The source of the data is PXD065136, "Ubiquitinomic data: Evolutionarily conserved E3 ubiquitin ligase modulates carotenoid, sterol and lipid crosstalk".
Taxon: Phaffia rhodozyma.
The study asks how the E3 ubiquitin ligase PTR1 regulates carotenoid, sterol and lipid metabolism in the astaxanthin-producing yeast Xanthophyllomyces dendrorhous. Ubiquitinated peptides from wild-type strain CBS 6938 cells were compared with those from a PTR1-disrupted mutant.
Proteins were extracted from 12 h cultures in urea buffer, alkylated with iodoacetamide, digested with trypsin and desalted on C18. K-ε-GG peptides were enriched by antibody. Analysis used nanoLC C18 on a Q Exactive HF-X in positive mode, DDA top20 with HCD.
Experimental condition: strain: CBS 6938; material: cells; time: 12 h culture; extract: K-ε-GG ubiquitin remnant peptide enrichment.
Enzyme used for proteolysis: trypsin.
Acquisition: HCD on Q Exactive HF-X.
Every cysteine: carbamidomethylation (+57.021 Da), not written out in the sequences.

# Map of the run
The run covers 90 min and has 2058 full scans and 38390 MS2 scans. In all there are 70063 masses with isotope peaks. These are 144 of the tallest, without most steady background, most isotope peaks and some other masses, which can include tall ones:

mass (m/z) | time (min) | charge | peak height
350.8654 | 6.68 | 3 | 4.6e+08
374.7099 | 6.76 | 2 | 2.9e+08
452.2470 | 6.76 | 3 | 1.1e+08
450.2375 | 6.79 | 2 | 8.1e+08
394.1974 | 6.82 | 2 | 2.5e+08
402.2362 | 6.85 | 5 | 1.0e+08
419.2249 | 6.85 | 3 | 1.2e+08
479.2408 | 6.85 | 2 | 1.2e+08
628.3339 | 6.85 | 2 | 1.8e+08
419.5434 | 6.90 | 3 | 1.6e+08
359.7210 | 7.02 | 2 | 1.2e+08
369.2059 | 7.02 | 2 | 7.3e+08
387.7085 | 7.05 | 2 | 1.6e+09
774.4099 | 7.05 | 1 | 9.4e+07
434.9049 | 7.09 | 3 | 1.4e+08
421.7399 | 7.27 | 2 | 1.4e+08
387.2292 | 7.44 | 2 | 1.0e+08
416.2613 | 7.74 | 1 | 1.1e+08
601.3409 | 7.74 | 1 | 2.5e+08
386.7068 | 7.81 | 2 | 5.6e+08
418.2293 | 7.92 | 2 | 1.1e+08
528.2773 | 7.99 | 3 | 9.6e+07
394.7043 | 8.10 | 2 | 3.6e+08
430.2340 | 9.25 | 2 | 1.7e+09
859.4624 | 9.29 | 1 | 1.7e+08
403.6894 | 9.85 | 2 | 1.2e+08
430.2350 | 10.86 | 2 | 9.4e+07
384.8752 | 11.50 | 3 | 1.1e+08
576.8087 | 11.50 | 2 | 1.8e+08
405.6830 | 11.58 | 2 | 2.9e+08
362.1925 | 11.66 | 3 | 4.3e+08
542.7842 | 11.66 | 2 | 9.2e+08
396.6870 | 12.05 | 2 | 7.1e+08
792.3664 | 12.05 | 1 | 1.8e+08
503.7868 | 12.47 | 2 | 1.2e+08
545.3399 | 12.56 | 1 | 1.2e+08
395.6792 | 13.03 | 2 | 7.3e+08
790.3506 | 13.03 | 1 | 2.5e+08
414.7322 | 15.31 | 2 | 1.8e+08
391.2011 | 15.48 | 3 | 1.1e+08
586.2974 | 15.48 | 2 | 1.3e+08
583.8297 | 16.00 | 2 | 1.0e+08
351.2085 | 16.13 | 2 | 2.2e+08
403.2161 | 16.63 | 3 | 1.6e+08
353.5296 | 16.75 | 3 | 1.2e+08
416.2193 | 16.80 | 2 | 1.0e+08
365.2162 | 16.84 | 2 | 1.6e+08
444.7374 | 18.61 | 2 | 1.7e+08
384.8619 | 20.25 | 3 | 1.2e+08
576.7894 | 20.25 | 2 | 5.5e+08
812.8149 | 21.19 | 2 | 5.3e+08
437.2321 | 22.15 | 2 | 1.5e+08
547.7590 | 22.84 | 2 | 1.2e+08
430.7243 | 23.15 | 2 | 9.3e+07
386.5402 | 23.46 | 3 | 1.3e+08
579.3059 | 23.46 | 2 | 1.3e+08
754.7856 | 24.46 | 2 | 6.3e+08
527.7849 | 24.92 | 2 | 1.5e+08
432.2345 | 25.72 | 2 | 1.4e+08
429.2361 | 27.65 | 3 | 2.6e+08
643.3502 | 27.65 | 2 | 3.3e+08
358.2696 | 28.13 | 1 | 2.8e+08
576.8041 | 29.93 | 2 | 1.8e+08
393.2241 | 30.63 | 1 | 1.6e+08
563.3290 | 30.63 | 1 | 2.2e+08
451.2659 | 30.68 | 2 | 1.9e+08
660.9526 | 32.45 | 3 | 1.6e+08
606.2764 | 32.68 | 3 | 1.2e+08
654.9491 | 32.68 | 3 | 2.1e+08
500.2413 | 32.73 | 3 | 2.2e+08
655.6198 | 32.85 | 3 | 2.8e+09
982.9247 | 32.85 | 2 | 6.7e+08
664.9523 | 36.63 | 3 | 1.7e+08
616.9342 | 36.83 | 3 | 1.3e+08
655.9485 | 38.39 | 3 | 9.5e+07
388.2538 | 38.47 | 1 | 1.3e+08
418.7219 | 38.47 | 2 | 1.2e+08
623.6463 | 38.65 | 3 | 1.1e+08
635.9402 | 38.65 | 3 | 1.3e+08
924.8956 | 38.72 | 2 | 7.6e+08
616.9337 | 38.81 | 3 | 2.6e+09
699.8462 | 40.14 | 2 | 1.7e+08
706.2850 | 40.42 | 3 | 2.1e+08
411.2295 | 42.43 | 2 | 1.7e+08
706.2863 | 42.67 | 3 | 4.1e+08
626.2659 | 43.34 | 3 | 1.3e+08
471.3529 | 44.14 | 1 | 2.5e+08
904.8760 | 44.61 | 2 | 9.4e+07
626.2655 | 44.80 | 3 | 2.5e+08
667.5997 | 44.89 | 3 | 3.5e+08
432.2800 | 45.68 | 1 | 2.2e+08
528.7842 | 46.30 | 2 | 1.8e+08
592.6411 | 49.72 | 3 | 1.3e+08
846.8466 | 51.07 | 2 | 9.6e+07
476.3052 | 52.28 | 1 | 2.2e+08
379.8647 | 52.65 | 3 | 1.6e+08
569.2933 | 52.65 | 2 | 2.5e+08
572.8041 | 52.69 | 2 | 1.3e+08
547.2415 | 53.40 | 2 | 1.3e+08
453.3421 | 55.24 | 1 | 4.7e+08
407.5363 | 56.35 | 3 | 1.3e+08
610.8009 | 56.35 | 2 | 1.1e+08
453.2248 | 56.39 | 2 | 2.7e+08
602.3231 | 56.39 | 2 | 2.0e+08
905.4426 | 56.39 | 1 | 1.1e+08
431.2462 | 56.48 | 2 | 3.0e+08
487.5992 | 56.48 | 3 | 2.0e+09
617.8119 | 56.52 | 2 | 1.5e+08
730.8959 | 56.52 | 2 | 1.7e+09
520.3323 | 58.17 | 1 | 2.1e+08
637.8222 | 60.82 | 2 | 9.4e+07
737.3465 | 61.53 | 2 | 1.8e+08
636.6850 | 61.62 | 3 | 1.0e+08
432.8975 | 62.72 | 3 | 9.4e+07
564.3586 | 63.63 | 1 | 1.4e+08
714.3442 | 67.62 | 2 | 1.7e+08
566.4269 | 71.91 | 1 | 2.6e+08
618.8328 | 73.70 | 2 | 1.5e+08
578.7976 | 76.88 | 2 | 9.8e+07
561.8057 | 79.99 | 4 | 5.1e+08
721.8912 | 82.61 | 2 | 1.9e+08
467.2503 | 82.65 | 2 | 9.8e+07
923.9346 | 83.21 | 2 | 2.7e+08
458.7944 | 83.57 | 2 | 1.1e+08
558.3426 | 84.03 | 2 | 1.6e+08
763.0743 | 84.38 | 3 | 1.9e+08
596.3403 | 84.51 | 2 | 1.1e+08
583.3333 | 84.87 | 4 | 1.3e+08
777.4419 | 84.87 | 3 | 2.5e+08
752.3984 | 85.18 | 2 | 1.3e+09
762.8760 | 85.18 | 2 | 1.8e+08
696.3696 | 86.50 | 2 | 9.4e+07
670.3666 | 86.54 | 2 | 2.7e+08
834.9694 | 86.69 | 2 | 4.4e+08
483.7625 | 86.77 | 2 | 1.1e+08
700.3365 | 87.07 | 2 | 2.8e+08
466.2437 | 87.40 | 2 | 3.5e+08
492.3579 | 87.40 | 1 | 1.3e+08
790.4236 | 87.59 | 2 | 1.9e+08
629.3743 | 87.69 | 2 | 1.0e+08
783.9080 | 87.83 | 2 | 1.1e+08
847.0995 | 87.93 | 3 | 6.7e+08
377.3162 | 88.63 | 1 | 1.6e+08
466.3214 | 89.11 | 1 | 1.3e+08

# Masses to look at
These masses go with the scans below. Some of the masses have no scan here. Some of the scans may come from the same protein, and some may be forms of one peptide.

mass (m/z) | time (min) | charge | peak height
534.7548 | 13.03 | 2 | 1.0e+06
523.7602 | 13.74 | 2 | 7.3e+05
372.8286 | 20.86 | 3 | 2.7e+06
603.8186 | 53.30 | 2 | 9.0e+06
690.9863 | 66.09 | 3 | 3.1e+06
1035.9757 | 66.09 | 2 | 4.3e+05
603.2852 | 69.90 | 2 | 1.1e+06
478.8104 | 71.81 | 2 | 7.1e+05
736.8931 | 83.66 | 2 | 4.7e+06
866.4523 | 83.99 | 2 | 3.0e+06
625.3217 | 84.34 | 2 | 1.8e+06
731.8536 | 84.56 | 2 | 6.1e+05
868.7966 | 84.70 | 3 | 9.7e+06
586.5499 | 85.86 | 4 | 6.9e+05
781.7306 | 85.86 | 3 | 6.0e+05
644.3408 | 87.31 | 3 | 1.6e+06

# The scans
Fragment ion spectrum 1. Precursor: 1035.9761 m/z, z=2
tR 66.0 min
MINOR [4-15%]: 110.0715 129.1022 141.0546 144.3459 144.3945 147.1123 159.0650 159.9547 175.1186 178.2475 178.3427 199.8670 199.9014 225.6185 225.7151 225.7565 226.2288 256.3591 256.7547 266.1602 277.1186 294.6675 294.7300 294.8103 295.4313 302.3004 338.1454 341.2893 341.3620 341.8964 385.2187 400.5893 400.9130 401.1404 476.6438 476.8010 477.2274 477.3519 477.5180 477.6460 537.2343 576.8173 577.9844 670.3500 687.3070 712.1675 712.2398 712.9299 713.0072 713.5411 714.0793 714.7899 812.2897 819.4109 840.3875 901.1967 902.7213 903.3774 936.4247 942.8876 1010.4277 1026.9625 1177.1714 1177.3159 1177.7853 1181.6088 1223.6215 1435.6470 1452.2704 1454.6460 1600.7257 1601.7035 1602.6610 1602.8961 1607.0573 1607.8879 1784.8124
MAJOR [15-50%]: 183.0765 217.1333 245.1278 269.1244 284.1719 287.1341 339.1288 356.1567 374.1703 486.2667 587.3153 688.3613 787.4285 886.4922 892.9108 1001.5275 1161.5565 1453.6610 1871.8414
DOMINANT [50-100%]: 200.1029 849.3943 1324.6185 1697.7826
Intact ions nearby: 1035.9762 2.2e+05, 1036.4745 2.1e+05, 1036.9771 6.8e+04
Fragment matches: 147.11 y1, 284.17 y2, 385.22 y3, 486.27 y4, 587.32 y5, 688.36 y6, 787.43 y7, 886.49 y8, 1001.53 y9, 1161.56 y10, 1324.62 y11, 1453.66 y12, 1600.73 y13, 1697.78 y14, 849.39 y14(2+), 1784.81 y15, 892.91 y15(2+), 1871.84 y16, 936.42 y16(2+), 200.10 b2, 287.13 b3, 374.17 b4, 129.10 y1-18, 266.16 y2-18, 670.35 y6-18, 1435.65 y12-18, 840.39 y14-18(2+), 183.08 b2-17, 269.12 b3-18, 356.16 b4-18, 1026.96 prec-18(2+), 217.13 internal PF-28, 245.13 internal PF, 277.12 internal FE, 537.23 internal PFEY, 812.29 internal PFEYCD, 110.07 H immonium
Likeliest peptide: AQSSPFEYCDVVTTTTHK
Probability correct: 0.99

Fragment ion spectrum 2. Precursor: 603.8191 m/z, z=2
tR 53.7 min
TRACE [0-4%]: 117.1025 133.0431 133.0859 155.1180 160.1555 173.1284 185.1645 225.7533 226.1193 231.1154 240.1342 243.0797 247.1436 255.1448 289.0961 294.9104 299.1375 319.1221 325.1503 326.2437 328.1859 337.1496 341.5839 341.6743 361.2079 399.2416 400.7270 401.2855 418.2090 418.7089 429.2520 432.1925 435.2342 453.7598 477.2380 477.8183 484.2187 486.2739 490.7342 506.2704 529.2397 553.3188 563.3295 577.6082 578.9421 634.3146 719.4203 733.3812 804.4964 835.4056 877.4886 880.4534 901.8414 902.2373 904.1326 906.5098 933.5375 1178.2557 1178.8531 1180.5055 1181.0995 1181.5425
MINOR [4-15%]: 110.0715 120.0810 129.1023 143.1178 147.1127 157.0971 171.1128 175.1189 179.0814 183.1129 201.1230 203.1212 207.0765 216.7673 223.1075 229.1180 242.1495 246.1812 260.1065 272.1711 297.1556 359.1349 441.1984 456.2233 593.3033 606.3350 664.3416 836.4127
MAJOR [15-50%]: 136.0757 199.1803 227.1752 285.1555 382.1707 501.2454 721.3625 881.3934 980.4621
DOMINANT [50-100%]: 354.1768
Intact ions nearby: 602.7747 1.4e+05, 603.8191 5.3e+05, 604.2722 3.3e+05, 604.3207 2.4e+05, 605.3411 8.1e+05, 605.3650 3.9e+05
Fragment matches: 175.12 y1, 272.17 y2, 435.23 y3, 506.27 y4, 593.30 y5, 297.16 y5(2+), 664.34 y6, 721.36 y7, 881.39 y8, 441.20 y8(2+), 980.46 y9, 490.73 y9(2+), 227.18 b2, 326.24 b3, 486.27 b4, 255.14 y2-17, 418.21 y3-17, 432.19 y8-18(2+), 199.18 a2, 289.10 internal CGA, 133.04 C(cam) immonium, 136.08 Y immonium
Likeliest peptide: LLVCGASAYPR
Probability correct: 0.99

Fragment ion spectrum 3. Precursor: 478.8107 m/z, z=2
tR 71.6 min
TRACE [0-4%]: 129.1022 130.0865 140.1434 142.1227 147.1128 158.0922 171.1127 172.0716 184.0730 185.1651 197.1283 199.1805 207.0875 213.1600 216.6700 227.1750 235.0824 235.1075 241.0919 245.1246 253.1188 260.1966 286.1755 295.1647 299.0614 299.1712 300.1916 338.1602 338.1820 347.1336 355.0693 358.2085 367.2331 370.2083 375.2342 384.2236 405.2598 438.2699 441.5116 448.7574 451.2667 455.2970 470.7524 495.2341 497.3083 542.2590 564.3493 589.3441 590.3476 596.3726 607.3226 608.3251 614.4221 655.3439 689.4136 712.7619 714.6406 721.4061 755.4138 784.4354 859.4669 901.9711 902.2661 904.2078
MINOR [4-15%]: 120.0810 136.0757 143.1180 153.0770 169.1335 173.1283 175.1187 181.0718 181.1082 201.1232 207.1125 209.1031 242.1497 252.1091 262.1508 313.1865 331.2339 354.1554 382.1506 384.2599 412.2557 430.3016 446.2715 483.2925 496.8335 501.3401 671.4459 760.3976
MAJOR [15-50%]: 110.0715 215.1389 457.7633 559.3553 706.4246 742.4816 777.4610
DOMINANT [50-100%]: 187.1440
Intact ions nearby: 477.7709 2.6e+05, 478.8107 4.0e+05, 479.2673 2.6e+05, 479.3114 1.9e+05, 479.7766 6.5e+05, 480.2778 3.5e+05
Fragment matches: 147.11 y1, 260.20 y2, 331.23 y3, 430.30 y4, 501.34 y5, 614.42 y6, 671.45 y7, 742.48 y8, 215.14 b2, 286.18 b3, 129.10 y1-18, 130.09 y1-17, 197.13 b2-18, 438.27 b5-18, 187.14 a2, 242.15 internal IAG, 313.19 internal AGIA
Likeliest peptide: TIAGIAVALK
Probability correct: 0.99

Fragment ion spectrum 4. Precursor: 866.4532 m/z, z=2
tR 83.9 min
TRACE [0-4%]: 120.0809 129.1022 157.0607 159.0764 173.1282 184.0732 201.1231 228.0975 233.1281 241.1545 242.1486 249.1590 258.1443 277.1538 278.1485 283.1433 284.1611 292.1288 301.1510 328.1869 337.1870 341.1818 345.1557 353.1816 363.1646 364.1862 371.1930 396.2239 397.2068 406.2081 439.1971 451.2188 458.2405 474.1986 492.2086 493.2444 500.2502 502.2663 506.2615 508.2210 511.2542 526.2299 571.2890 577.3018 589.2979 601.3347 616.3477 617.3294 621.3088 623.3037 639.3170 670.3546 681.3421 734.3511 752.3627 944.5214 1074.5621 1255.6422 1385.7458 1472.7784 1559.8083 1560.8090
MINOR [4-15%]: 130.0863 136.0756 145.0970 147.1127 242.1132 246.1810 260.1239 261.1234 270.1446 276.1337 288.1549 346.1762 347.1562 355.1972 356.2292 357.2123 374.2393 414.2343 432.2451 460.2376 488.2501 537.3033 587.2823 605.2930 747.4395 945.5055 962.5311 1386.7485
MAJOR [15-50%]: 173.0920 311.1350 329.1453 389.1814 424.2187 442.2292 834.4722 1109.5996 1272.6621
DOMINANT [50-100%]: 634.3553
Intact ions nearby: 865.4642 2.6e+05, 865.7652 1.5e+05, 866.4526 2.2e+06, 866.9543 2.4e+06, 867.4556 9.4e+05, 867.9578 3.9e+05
Fragment matches: 147.11 y1, 246.18 y2, 374.24 y3, 537.30 y4, 634.36 y5, 747.44 y6, 834.47 y7, 962.53 y8, 1109.60 y9, 1272.66 y10, 1385.75 y11, 1472.78 y12, 1559.81 y13, 173.09 b2, 260.12 b3, 347.16 b4, 460.24 b5, 623.30 b6, 129.10 y1-18, 130.09 y1-17, 356.23 y3-18, 357.21 y3-17, 617.33 y5-17, 944.52 y8-18, 945.51 y8-17, 1255.64 y10-17, 242.11 b3-18, 329.15 b4-18, 442.23 b5-18, 605.29 b6-18, 752.36 b7-18, 145.10 a2, 432.25 a5, 159.08 internal AS, 173.13 internal SI-28, 201.12 internal SI, 233.13 internal PY-28, 249.16 internal IY-28, 261.12 internal PY, 270.14 internal SSI-18, 276.13 internal FQ, 277.15 internal IY, 288.15 internal SSI, 292.13 internal YQ, 345.16 internal FQS-18, 346.18 internal SIY-18, 363.16 internal FQS, 364.19 internal SIY, 389.18 internal PYQ, 439.20 internal YFQ, 451.22 internal SSIY, 488.25 internal PYQV, 502.27 internal LPYQ, 511.25 internal SIYF, 526.23 internal YFQS, 120.08 F immonium, 136.08 Y immonium, 1386.75 y11 iso1, 1560.81 y13 iso1
Likeliest peptide: TASSIYFQSLPYQVK
Probability correct: 0.99

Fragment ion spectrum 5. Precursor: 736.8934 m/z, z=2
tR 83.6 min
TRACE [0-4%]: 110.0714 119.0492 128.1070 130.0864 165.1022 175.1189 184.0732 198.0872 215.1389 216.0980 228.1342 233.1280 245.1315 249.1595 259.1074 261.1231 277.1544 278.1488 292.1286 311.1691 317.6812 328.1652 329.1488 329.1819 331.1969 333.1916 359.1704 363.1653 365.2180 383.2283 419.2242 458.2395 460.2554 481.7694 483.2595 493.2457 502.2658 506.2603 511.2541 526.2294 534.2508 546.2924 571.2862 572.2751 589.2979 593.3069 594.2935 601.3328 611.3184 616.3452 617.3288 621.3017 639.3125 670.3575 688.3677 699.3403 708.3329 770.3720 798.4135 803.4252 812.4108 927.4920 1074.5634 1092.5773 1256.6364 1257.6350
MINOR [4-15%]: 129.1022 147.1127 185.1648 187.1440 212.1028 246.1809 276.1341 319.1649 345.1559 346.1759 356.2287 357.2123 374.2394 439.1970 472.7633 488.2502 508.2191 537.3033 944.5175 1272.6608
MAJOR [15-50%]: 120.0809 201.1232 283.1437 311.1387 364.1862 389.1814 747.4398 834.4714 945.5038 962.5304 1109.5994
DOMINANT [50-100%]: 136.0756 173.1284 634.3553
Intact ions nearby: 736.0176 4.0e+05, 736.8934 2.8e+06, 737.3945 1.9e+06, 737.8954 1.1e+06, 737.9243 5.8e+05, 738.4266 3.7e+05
Compared with scan 4, this peptide measures about 259.12 Da lighter. Recurring here: scan 4's y3, y4, y5, y6, y7, y8, y9 and y10. Moved by the same mass: scan 4's b5 to 201.12 (b2 here), b6 to 364.19 (b3 here).
Fragment matches: 147.11 y1, 246.18 y2, 374.24 y3, 537.30 y4, 634.36 y5, 747.44 y6, 834.47 y7, 962.53 y8, 481.77 y8(2+), 1109.60 y9, 1272.66 y10, 201.12 b2, 364.19 b3, 511.25 b4, 639.31 b5, 129.10 y1-18, 130.09 y1-17, 356.23 y3-18, 357.21 y3-17, 617.33 y5-17, 944.52 y8-18, 945.50 y8-17, 472.76 y8-18(2+), 1092.58 y9-17, 546.29 y9-18(2+), 346.18 b3-18, 493.25 b4-18, 621.30 b5-18, 708.33 b6-18, 173.13 a2, 483.26 a4, 611.32 a5, 198.09 internal QS-18, 216.10 internal QS, 228.13 internal QV, 233.13 internal PY-28, 249.16 internal IY-28, 261.12 internal PY, 276.13 internal FQ, 277.15 internal IY, 283.14 internal YF-28, 292.13 internal YQ, 311.14 internal YF, 311.17 internal QSL-18, 329.18 internal QSL, 345.16 internal FQS-18, 363.17 internal FQS, 389.18 internal PYQ, 439.20 internal YFQ, 488.25 internal PYQV, 502.27 internal LPYQ, 526.23 internal YFQS, 120.08 F immonium, 136.08 Y immonium
Likeliest peptide: SIYFQSLPYQVK
Probability correct: 0.99

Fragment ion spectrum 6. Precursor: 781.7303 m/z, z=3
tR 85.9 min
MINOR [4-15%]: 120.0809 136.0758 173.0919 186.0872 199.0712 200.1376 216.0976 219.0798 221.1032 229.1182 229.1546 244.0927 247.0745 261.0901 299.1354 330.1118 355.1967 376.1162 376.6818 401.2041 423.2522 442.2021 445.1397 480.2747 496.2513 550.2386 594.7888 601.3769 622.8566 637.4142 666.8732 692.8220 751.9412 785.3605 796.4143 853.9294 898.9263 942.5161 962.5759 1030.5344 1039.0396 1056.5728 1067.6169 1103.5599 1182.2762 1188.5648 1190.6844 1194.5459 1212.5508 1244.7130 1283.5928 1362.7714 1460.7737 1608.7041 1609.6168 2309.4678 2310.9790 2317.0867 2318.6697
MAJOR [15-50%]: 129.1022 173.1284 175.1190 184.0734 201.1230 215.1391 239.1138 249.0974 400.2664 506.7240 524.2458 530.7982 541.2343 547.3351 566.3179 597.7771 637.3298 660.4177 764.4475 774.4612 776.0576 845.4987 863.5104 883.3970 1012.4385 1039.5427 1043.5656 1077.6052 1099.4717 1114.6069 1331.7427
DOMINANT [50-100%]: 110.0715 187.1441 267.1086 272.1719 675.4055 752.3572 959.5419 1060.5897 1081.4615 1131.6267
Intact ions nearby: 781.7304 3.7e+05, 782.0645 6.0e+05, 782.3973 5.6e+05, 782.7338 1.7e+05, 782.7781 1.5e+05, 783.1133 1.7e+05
Fragment matches: 175.12 y1, 272.17 y2, 400.27 y3, 547.34 y4, 660.42 y5, 774.46 y6, 845.50 y7, 423.25 y7(2+), 959.54 y8, 480.27 y8(2+), 1060.59 y9, 530.80 y9(2+), 1131.63 y10, 566.32 y10(2+), 1244.71 y11, 622.86 y11(2+), 1331.74 y12, 1460.77 y13, 796.41 y14(2+), 853.93 y15(2+), 1039.04 y19(2+), 1103.56 y20(2+), 267.11 b2, 524.25 b5, 637.33 b6, 752.36 b7, 376.68 b7(2+), 883.40 b8, 442.20 b8(2+), 1012.44 b9, 506.72 b9(2+), 1099.47 b10, 550.24 b10(2+), 1212.55 b11, 1283.59 b12, 692.82 b13(2+), 785.36 b15(2+), 898.93 b17(2+), 942.52 y8-17, 1043.57 y9-17, 1114.61 y10-17, 1030.53 y19-17(2+), 249.10 b2-18, 1081.46 b10-18, 541.23 b10-18(2+), 1194.55 b11-18, 597.78 b11-18(2+), 239.11 a2, 496.25 a5, 776.06 prec-17(3+), 173.09 internal AT, 173.13 internal SL-28, 186.09 internal NA, 201.12 internal SL, 216.10 internal TN, 219.08 internal DM-28, 229.12 internal ID, 247.07 internal DM, 261.09 internal ME, 376.12 internal DME, 401.20 internal ESLA, 110.07 H immonium, 120.08 F immonium, 1039.54 y19(2+) iso1
Likeliest peptide: HESGLIDMESLATNANLFKPR
Probability correct: 0.99

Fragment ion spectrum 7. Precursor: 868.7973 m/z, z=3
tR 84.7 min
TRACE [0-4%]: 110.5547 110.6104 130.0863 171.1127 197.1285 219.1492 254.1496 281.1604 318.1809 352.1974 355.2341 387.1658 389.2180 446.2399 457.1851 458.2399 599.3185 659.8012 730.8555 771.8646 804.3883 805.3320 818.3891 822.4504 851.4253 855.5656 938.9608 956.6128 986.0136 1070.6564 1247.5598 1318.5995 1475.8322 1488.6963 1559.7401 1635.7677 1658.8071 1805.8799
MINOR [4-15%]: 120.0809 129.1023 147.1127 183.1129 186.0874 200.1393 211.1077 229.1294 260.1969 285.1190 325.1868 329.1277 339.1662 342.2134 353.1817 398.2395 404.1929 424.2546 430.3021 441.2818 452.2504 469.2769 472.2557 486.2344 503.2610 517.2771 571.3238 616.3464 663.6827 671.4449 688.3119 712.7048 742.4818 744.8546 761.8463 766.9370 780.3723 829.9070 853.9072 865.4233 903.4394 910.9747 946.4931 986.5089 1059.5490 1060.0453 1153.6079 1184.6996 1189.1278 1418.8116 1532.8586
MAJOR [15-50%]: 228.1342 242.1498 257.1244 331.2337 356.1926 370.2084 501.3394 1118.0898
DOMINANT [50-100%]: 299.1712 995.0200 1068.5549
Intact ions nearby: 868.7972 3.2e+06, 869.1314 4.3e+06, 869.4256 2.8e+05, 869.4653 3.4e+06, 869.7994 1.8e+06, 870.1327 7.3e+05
Against scan 3, the neutral mass is about 1647.76 Da heavier. Shared peaks include scan 3's y1, y2, y3, y4, y5, y7 and y8.
Fragment matches: 147.11 y1, 260.20 y2, 331.23 y3, 430.30 y4, 501.34 y5, 671.44 y7, 742.48 y8, 855.57 y9, 956.61 y10, 1070.66 y11, 1184.70 y12, 1418.81 y14, 1475.83 y15, 1532.86 y16, 766.94 y16(2+), 910.97 y18(2+), 946.49 y19(2+), 995.02 y20(2+), 1068.55 y21(2+), 1118.09 y22(2+), 1153.61 y23(2+), 1189.13 y24(2+), 228.13 b2, 299.17 b3, 370.21 b4, 469.28 b5, 616.35 b6, 129.10 y1-18, 130.09 y1-17, 822.45 y17-17(2+), 986.01 y20-18(2+), 986.51 y20-17(2+), 1059.55 y21-18(2+), 1060.05 y21-17(2+), 211.11 b2-17, 281.16 b3-18, 352.20 b4-18, 353.18 b4-17, 452.25 b5-17, 599.32 b6-17, 200.14 a2, 342.21 a4, 441.28 a5, 171.11 internal AV, 186.09 internal NA, 242.15 internal AAV, 257.12 internal NAA, 318.18 internal AVF, 329.13 internal PAC, 355.23 internal IAGI, 356.19 internal NAAV, 389.22 internal AAVF, 457.19 internal PACQ, 120.08 F immonium
Likeliest peptide: INAAVFPACQGGPHNNTIAGIAVALK
Probability correct: 0.98

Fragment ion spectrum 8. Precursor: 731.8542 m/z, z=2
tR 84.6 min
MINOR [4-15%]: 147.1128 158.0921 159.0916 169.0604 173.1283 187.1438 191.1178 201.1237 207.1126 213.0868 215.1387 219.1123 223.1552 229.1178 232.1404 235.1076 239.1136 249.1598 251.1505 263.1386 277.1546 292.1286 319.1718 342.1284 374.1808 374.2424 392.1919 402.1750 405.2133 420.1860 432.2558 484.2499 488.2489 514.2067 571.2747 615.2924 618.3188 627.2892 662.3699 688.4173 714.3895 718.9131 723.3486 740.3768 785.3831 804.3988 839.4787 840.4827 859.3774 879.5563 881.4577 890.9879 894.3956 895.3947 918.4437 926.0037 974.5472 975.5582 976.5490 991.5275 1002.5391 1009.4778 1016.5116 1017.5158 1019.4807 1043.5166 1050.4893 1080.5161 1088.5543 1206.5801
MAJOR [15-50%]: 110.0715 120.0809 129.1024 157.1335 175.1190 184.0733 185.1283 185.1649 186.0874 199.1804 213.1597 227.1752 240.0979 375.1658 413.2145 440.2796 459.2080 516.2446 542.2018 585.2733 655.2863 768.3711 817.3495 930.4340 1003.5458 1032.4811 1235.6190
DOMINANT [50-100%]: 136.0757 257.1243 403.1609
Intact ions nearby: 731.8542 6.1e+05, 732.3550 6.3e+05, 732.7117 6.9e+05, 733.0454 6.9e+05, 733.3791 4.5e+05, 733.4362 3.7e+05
Fragment matches: 413.21 y4, 484.25 y5, 615.29 y6, 817.35 y8, 930.43 y9, 1043.52 y10, 1206.58 y11, 186.09 b2, 257.12 b3, 420.19 b4, 1050.49 b10, 169.06 b2-17, 239.11 b3-18, 240.10 b3-17, 402.18 b4-18, 403.16 b4-17, 516.24 b5-17, 1032.48 b10-18, 585.27 b11-18(2+), 158.09 a2, 392.19 a4, 292.13 internal GAY, 405.21 internal GAYL, 110.07 H immonium, 136.08 Y immonium
Likeliest peptide: QGAYLLSDMAHISG
Probability correct: 0.99

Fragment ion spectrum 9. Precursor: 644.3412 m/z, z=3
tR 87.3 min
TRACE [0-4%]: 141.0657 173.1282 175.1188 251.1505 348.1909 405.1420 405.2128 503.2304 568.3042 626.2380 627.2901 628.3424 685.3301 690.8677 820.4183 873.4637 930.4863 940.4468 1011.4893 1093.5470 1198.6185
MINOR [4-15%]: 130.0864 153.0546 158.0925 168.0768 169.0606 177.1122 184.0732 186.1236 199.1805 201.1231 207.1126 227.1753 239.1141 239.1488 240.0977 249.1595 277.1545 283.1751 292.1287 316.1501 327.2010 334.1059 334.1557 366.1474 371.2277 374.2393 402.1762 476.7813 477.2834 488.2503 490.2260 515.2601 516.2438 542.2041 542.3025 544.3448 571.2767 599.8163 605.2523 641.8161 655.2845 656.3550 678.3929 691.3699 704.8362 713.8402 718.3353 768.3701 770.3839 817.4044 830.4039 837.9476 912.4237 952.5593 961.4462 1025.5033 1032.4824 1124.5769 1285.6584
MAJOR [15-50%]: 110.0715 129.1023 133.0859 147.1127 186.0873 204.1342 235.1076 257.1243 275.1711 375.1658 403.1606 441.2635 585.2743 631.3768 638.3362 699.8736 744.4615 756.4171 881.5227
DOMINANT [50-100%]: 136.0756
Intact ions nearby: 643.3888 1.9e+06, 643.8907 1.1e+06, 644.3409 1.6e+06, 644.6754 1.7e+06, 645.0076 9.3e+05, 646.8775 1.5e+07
Compared with scan 8, this peptide measures about 468.31 Da heavier. The peaks in common include scan 8's b2 and b3. Moved by the same mass: that scan's y4 to 881.52 (y9 here), y5 to 952.56 (y10 here), y8 to 1285.66 (y13 here).
Fragment matches: 147.11 y1, 204.13 y2, 275.17 y3, 374.24 y4, 544.34 y6, 631.38 y7, 744.46 y8, 881.52 y9, 441.26 y9(2+), 952.56 y10, 476.78 y10(2+), 542.30 y11(2+), 1198.62 y12, 599.82 y12(2+), 1285.66 y13, 699.87 y14(2+), 756.42 y15(2+), 837.95 y16(2+), 873.46 y17(2+), 186.09 b2, 257.12 b3, 129.10 y1-18, 130.09 y1-17, 186.12 y2-18, 690.87 y14-18(2+), 168.08 b2-18, 169.06 b2-17, 239.11 b3-18, 240.10 b3-17, 402.18 b4-18, 403.16 b4-17, 515.26 b5-18, 516.24 b5-17, 628.34 b6-18, 830.40 b8-18, 961.45 b9-18, 1032.48 b10-18, 585.27 b11-18(2+), 641.82 b12-18(2+), 685.33 b13-18(2+), 713.84 b14-18(2+), 770.38 b15-18(2+), 820.42 b16-17(2+), 158.09 a2, 638.34 prec-18(3+), 173.13 internal LS-28, 199.18 internal LL-28, 201.12 internal LS, 207.11 internal AY-28, 227.18 internal LL, 235.11 internal AY, 249.16 internal YL-28, 251.15 internal HI, 277.15 internal YL, 292.13 internal GAY, 316.15 internal LSD, 334.11 internal SDM, 348.19 internal AYL, 371.23 internal ISGL, 405.14 internal SDMA, 405.21 internal GAYL, 110.07 H immonium, 136.08 Y immonium, 477.28 y10(2+) iso1, 691.37 y14-18(2+) iso1
Likeliest peptide: QGAYLLSDMAHISGLVAGK
Probability correct: 0.99

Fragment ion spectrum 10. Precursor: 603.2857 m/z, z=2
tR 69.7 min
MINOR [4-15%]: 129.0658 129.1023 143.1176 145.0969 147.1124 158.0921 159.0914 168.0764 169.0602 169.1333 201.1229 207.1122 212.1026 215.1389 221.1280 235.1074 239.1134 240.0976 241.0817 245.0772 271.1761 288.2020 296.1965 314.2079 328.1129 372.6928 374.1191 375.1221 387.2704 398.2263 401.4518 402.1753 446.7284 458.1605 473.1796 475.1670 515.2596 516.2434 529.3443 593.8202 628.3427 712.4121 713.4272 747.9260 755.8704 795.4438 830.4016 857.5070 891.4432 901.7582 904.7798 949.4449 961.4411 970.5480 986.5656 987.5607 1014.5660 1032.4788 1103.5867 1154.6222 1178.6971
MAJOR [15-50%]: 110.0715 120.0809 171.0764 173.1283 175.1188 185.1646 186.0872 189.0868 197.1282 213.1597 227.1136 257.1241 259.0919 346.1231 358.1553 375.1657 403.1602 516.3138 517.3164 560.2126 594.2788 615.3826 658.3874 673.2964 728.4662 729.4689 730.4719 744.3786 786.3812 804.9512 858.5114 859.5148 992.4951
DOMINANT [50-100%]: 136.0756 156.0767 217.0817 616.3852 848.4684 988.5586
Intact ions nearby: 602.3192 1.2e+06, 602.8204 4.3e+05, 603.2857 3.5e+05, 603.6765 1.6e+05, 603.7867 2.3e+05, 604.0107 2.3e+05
Relative to scan 8, this peptide measures about 257.14 Da lighter. Recurring here: scan 8's b2 and b3. Shifted by that mass: that scan's y4 to 156.08 (y1 here), y5 to 227.11 (y2 here), y6 to 358.16 (y3 here), y8 to 560.21 (y5 here), y9 to 673.30 (y6 here).
Fragment matches: 156.08 y1, 227.11 y2, 358.16 y3, 473.18 y4, 560.21 y5, 673.30 y6, 786.38 y7, 949.44 y8, 186.09 b2, 257.12 b3, 168.08 b2-18, 169.06 b2-17, 239.11 b3-18, 240.10 b3-17, 402.18 b4-18, 403.16 b4-17, 515.26 b5-18, 516.24 b5-17, 628.34 b6-18, 830.40 b8-18, 961.44 b9-18, 1032.48 b10-18, 158.09 a2, 594.28 prec-18(2+), 296.20 internal LLS-18, 314.21 internal LLS, 110.07 H immonium, 136.08 Y immonium
Likeliest peptide: QGAYLLSDMAH
Probability correct: 0.99

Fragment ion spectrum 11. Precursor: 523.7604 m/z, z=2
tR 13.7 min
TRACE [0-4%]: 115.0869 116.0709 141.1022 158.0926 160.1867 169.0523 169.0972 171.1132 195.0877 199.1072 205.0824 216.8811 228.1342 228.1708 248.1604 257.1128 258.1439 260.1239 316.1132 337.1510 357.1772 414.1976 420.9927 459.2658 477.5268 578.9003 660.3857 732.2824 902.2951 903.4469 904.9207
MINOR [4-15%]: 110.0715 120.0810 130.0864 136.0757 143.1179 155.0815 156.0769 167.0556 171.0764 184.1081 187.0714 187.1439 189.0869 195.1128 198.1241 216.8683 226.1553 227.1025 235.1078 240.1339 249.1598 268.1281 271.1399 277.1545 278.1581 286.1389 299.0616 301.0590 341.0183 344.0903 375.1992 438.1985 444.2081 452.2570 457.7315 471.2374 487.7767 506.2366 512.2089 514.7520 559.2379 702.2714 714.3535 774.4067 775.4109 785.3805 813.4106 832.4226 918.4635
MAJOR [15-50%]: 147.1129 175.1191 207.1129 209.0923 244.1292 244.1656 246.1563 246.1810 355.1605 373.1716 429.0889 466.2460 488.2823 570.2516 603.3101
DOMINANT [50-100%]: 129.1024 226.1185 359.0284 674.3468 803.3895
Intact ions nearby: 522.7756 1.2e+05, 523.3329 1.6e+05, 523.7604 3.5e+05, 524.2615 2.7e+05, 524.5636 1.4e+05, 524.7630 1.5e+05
Fragment matches: 175.12 y1, 246.16 y2, 375.20 y3, 488.28 y4, 603.31 y5, 674.35 y6, 803.39 y7, 466.25 y8(2+), 244.13 b2, 373.17 b3, 444.21 b4, 559.24 b5, 158.09 y1-17, 785.38 y7-18, 457.73 y8-17(2+), 226.12 b2-18, 227.10 b2-17, 355.16 b3-18, 514.75 prec-18(2+), 316.11 internal EAD
Likeliest peptide: DKEADLEAR
Probability correct: 0.99

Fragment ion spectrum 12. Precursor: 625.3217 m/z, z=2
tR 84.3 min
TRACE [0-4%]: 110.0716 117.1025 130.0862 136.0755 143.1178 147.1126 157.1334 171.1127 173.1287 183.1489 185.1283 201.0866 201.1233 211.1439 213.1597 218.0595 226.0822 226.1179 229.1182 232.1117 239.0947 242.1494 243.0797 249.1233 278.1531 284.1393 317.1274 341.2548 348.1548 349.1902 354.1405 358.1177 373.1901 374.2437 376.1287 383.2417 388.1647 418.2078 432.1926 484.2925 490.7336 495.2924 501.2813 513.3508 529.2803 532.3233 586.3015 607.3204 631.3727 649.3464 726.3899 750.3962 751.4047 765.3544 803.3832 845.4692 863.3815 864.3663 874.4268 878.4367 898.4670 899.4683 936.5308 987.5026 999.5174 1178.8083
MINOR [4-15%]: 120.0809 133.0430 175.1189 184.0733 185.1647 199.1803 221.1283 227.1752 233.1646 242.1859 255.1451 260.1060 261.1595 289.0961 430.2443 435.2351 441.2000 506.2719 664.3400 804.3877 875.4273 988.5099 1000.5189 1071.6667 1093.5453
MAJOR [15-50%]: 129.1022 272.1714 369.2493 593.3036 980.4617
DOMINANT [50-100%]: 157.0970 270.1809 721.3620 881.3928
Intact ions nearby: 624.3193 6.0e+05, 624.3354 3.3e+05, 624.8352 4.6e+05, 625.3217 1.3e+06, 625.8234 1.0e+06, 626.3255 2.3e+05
Compared with scan 2, this peptide measures about 43.01 Da heavier. The peaks in common include scan 2's y4, y5, y6, y7, y8, y8(2+), y9 and y9(2+). Shifted by that mass: scan 2's b2 to 270.18, b3 to 369.25, b4 to 529.28.
Fragment matches: 175.12 y1, 272.17 y2, 435.24 y3, 506.27 y4, 593.30 y5, 664.34 y6, 721.36 y7, 881.39 y8, 441.20 y8(2+), 980.46 y9, 490.73 y9(2+), 1093.55 y10, 157.10 b1, 270.18 b2, 369.25 b3, 529.28 b4, 586.30 b5, 255.15 y2-17, 418.21 y3-17, 863.38 y8-18, 864.37 y8-17, 432.19 y8-18(2+), 129.10 a1, 242.19 a2, 341.25 a3, 501.28 a4, 185.16 internal LV-28, 213.16 internal LV, 218.06 internal CG, 232.11 internal VC-28, 260.11 internal VC, 289.10 internal CGA, 317.13 internal VCG, 373.19 internal LVC, 376.13 internal CGAS, 388.16 internal VCGA, 133.04 C(cam) immonium, 136.08 Y immonium
Likeliest peptide: [+43.0058]-LLVCGASAYPR
Probability correct: 0.90

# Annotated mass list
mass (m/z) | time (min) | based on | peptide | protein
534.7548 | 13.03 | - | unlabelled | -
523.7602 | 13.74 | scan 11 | DKEADLEAR | Serine hydroxymethyltransferase (A0A0F7SJC7)
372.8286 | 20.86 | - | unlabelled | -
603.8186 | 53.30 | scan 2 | LLVCGASAYPR | Serine hydroxymethyltransferase (A0A0F7SJC7)
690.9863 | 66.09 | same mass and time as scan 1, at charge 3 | AQSSPFEYCDVVTTTTHK | Serine hydroxymethyltransferase (A0A0F7SJC7)
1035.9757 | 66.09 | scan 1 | AQSSPFEYCDVVTTTTHK | Serine hydroxymethyltransferase (A0A0F7SJC7)
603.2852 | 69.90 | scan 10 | QGAYLLSDMAH | Serine hydroxymethyltransferase (A0A0F7SJC7)
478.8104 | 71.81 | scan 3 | TIAGIAVALK | Serine hydroxymethyltransferase (A0A0F7SJC7)
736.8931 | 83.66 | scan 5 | SIYFQSLPYQVK | Serine hydroxymethyltransferase (A0A0F7SJC7)
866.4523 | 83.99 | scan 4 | TASSIYFQSLPYQVK | Serine hydroxymethyltransferase (A0A0F7SJC7)
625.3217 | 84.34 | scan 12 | [+43.0058]-LLVCGASAYPR | Serine hydroxymethyltransferase (A0A0F7SJC7)
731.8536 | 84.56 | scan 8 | QGAYLLSDMAHISG | Serine hydroxymethyltransferase (A0A0F7SJC7)
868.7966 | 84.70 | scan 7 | INAAVFPACQGGPHNNTIAGIAVALK | Serine hydroxymethyltransferase (A0A0F7SJC7)
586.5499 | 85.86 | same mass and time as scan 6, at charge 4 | HESGLIDMESLATNANLFKPR | Serine hydroxymethyltransferase (A0A0F7SJC7)
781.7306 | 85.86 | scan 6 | HESGLIDMESLATNANLFKPR | Serine hydroxymethyltransferase (A0A0F7SJC7)
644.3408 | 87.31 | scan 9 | QGAYLLSDMAHISGLVAGK | Serine hydroxymethyltransferase (A0A0F7SJC7)

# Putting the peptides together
- Scans 1, 2, 3, 4, 5, 6, 7, 8, 9, 10, 11 and 12: 11 peptides of Serine hydroxymethyltransferase (A0A0F7SJC7, Phaffia rhodozyma). These scans cover residues 186-232, 246-282 and 297-331 of its 507 residues.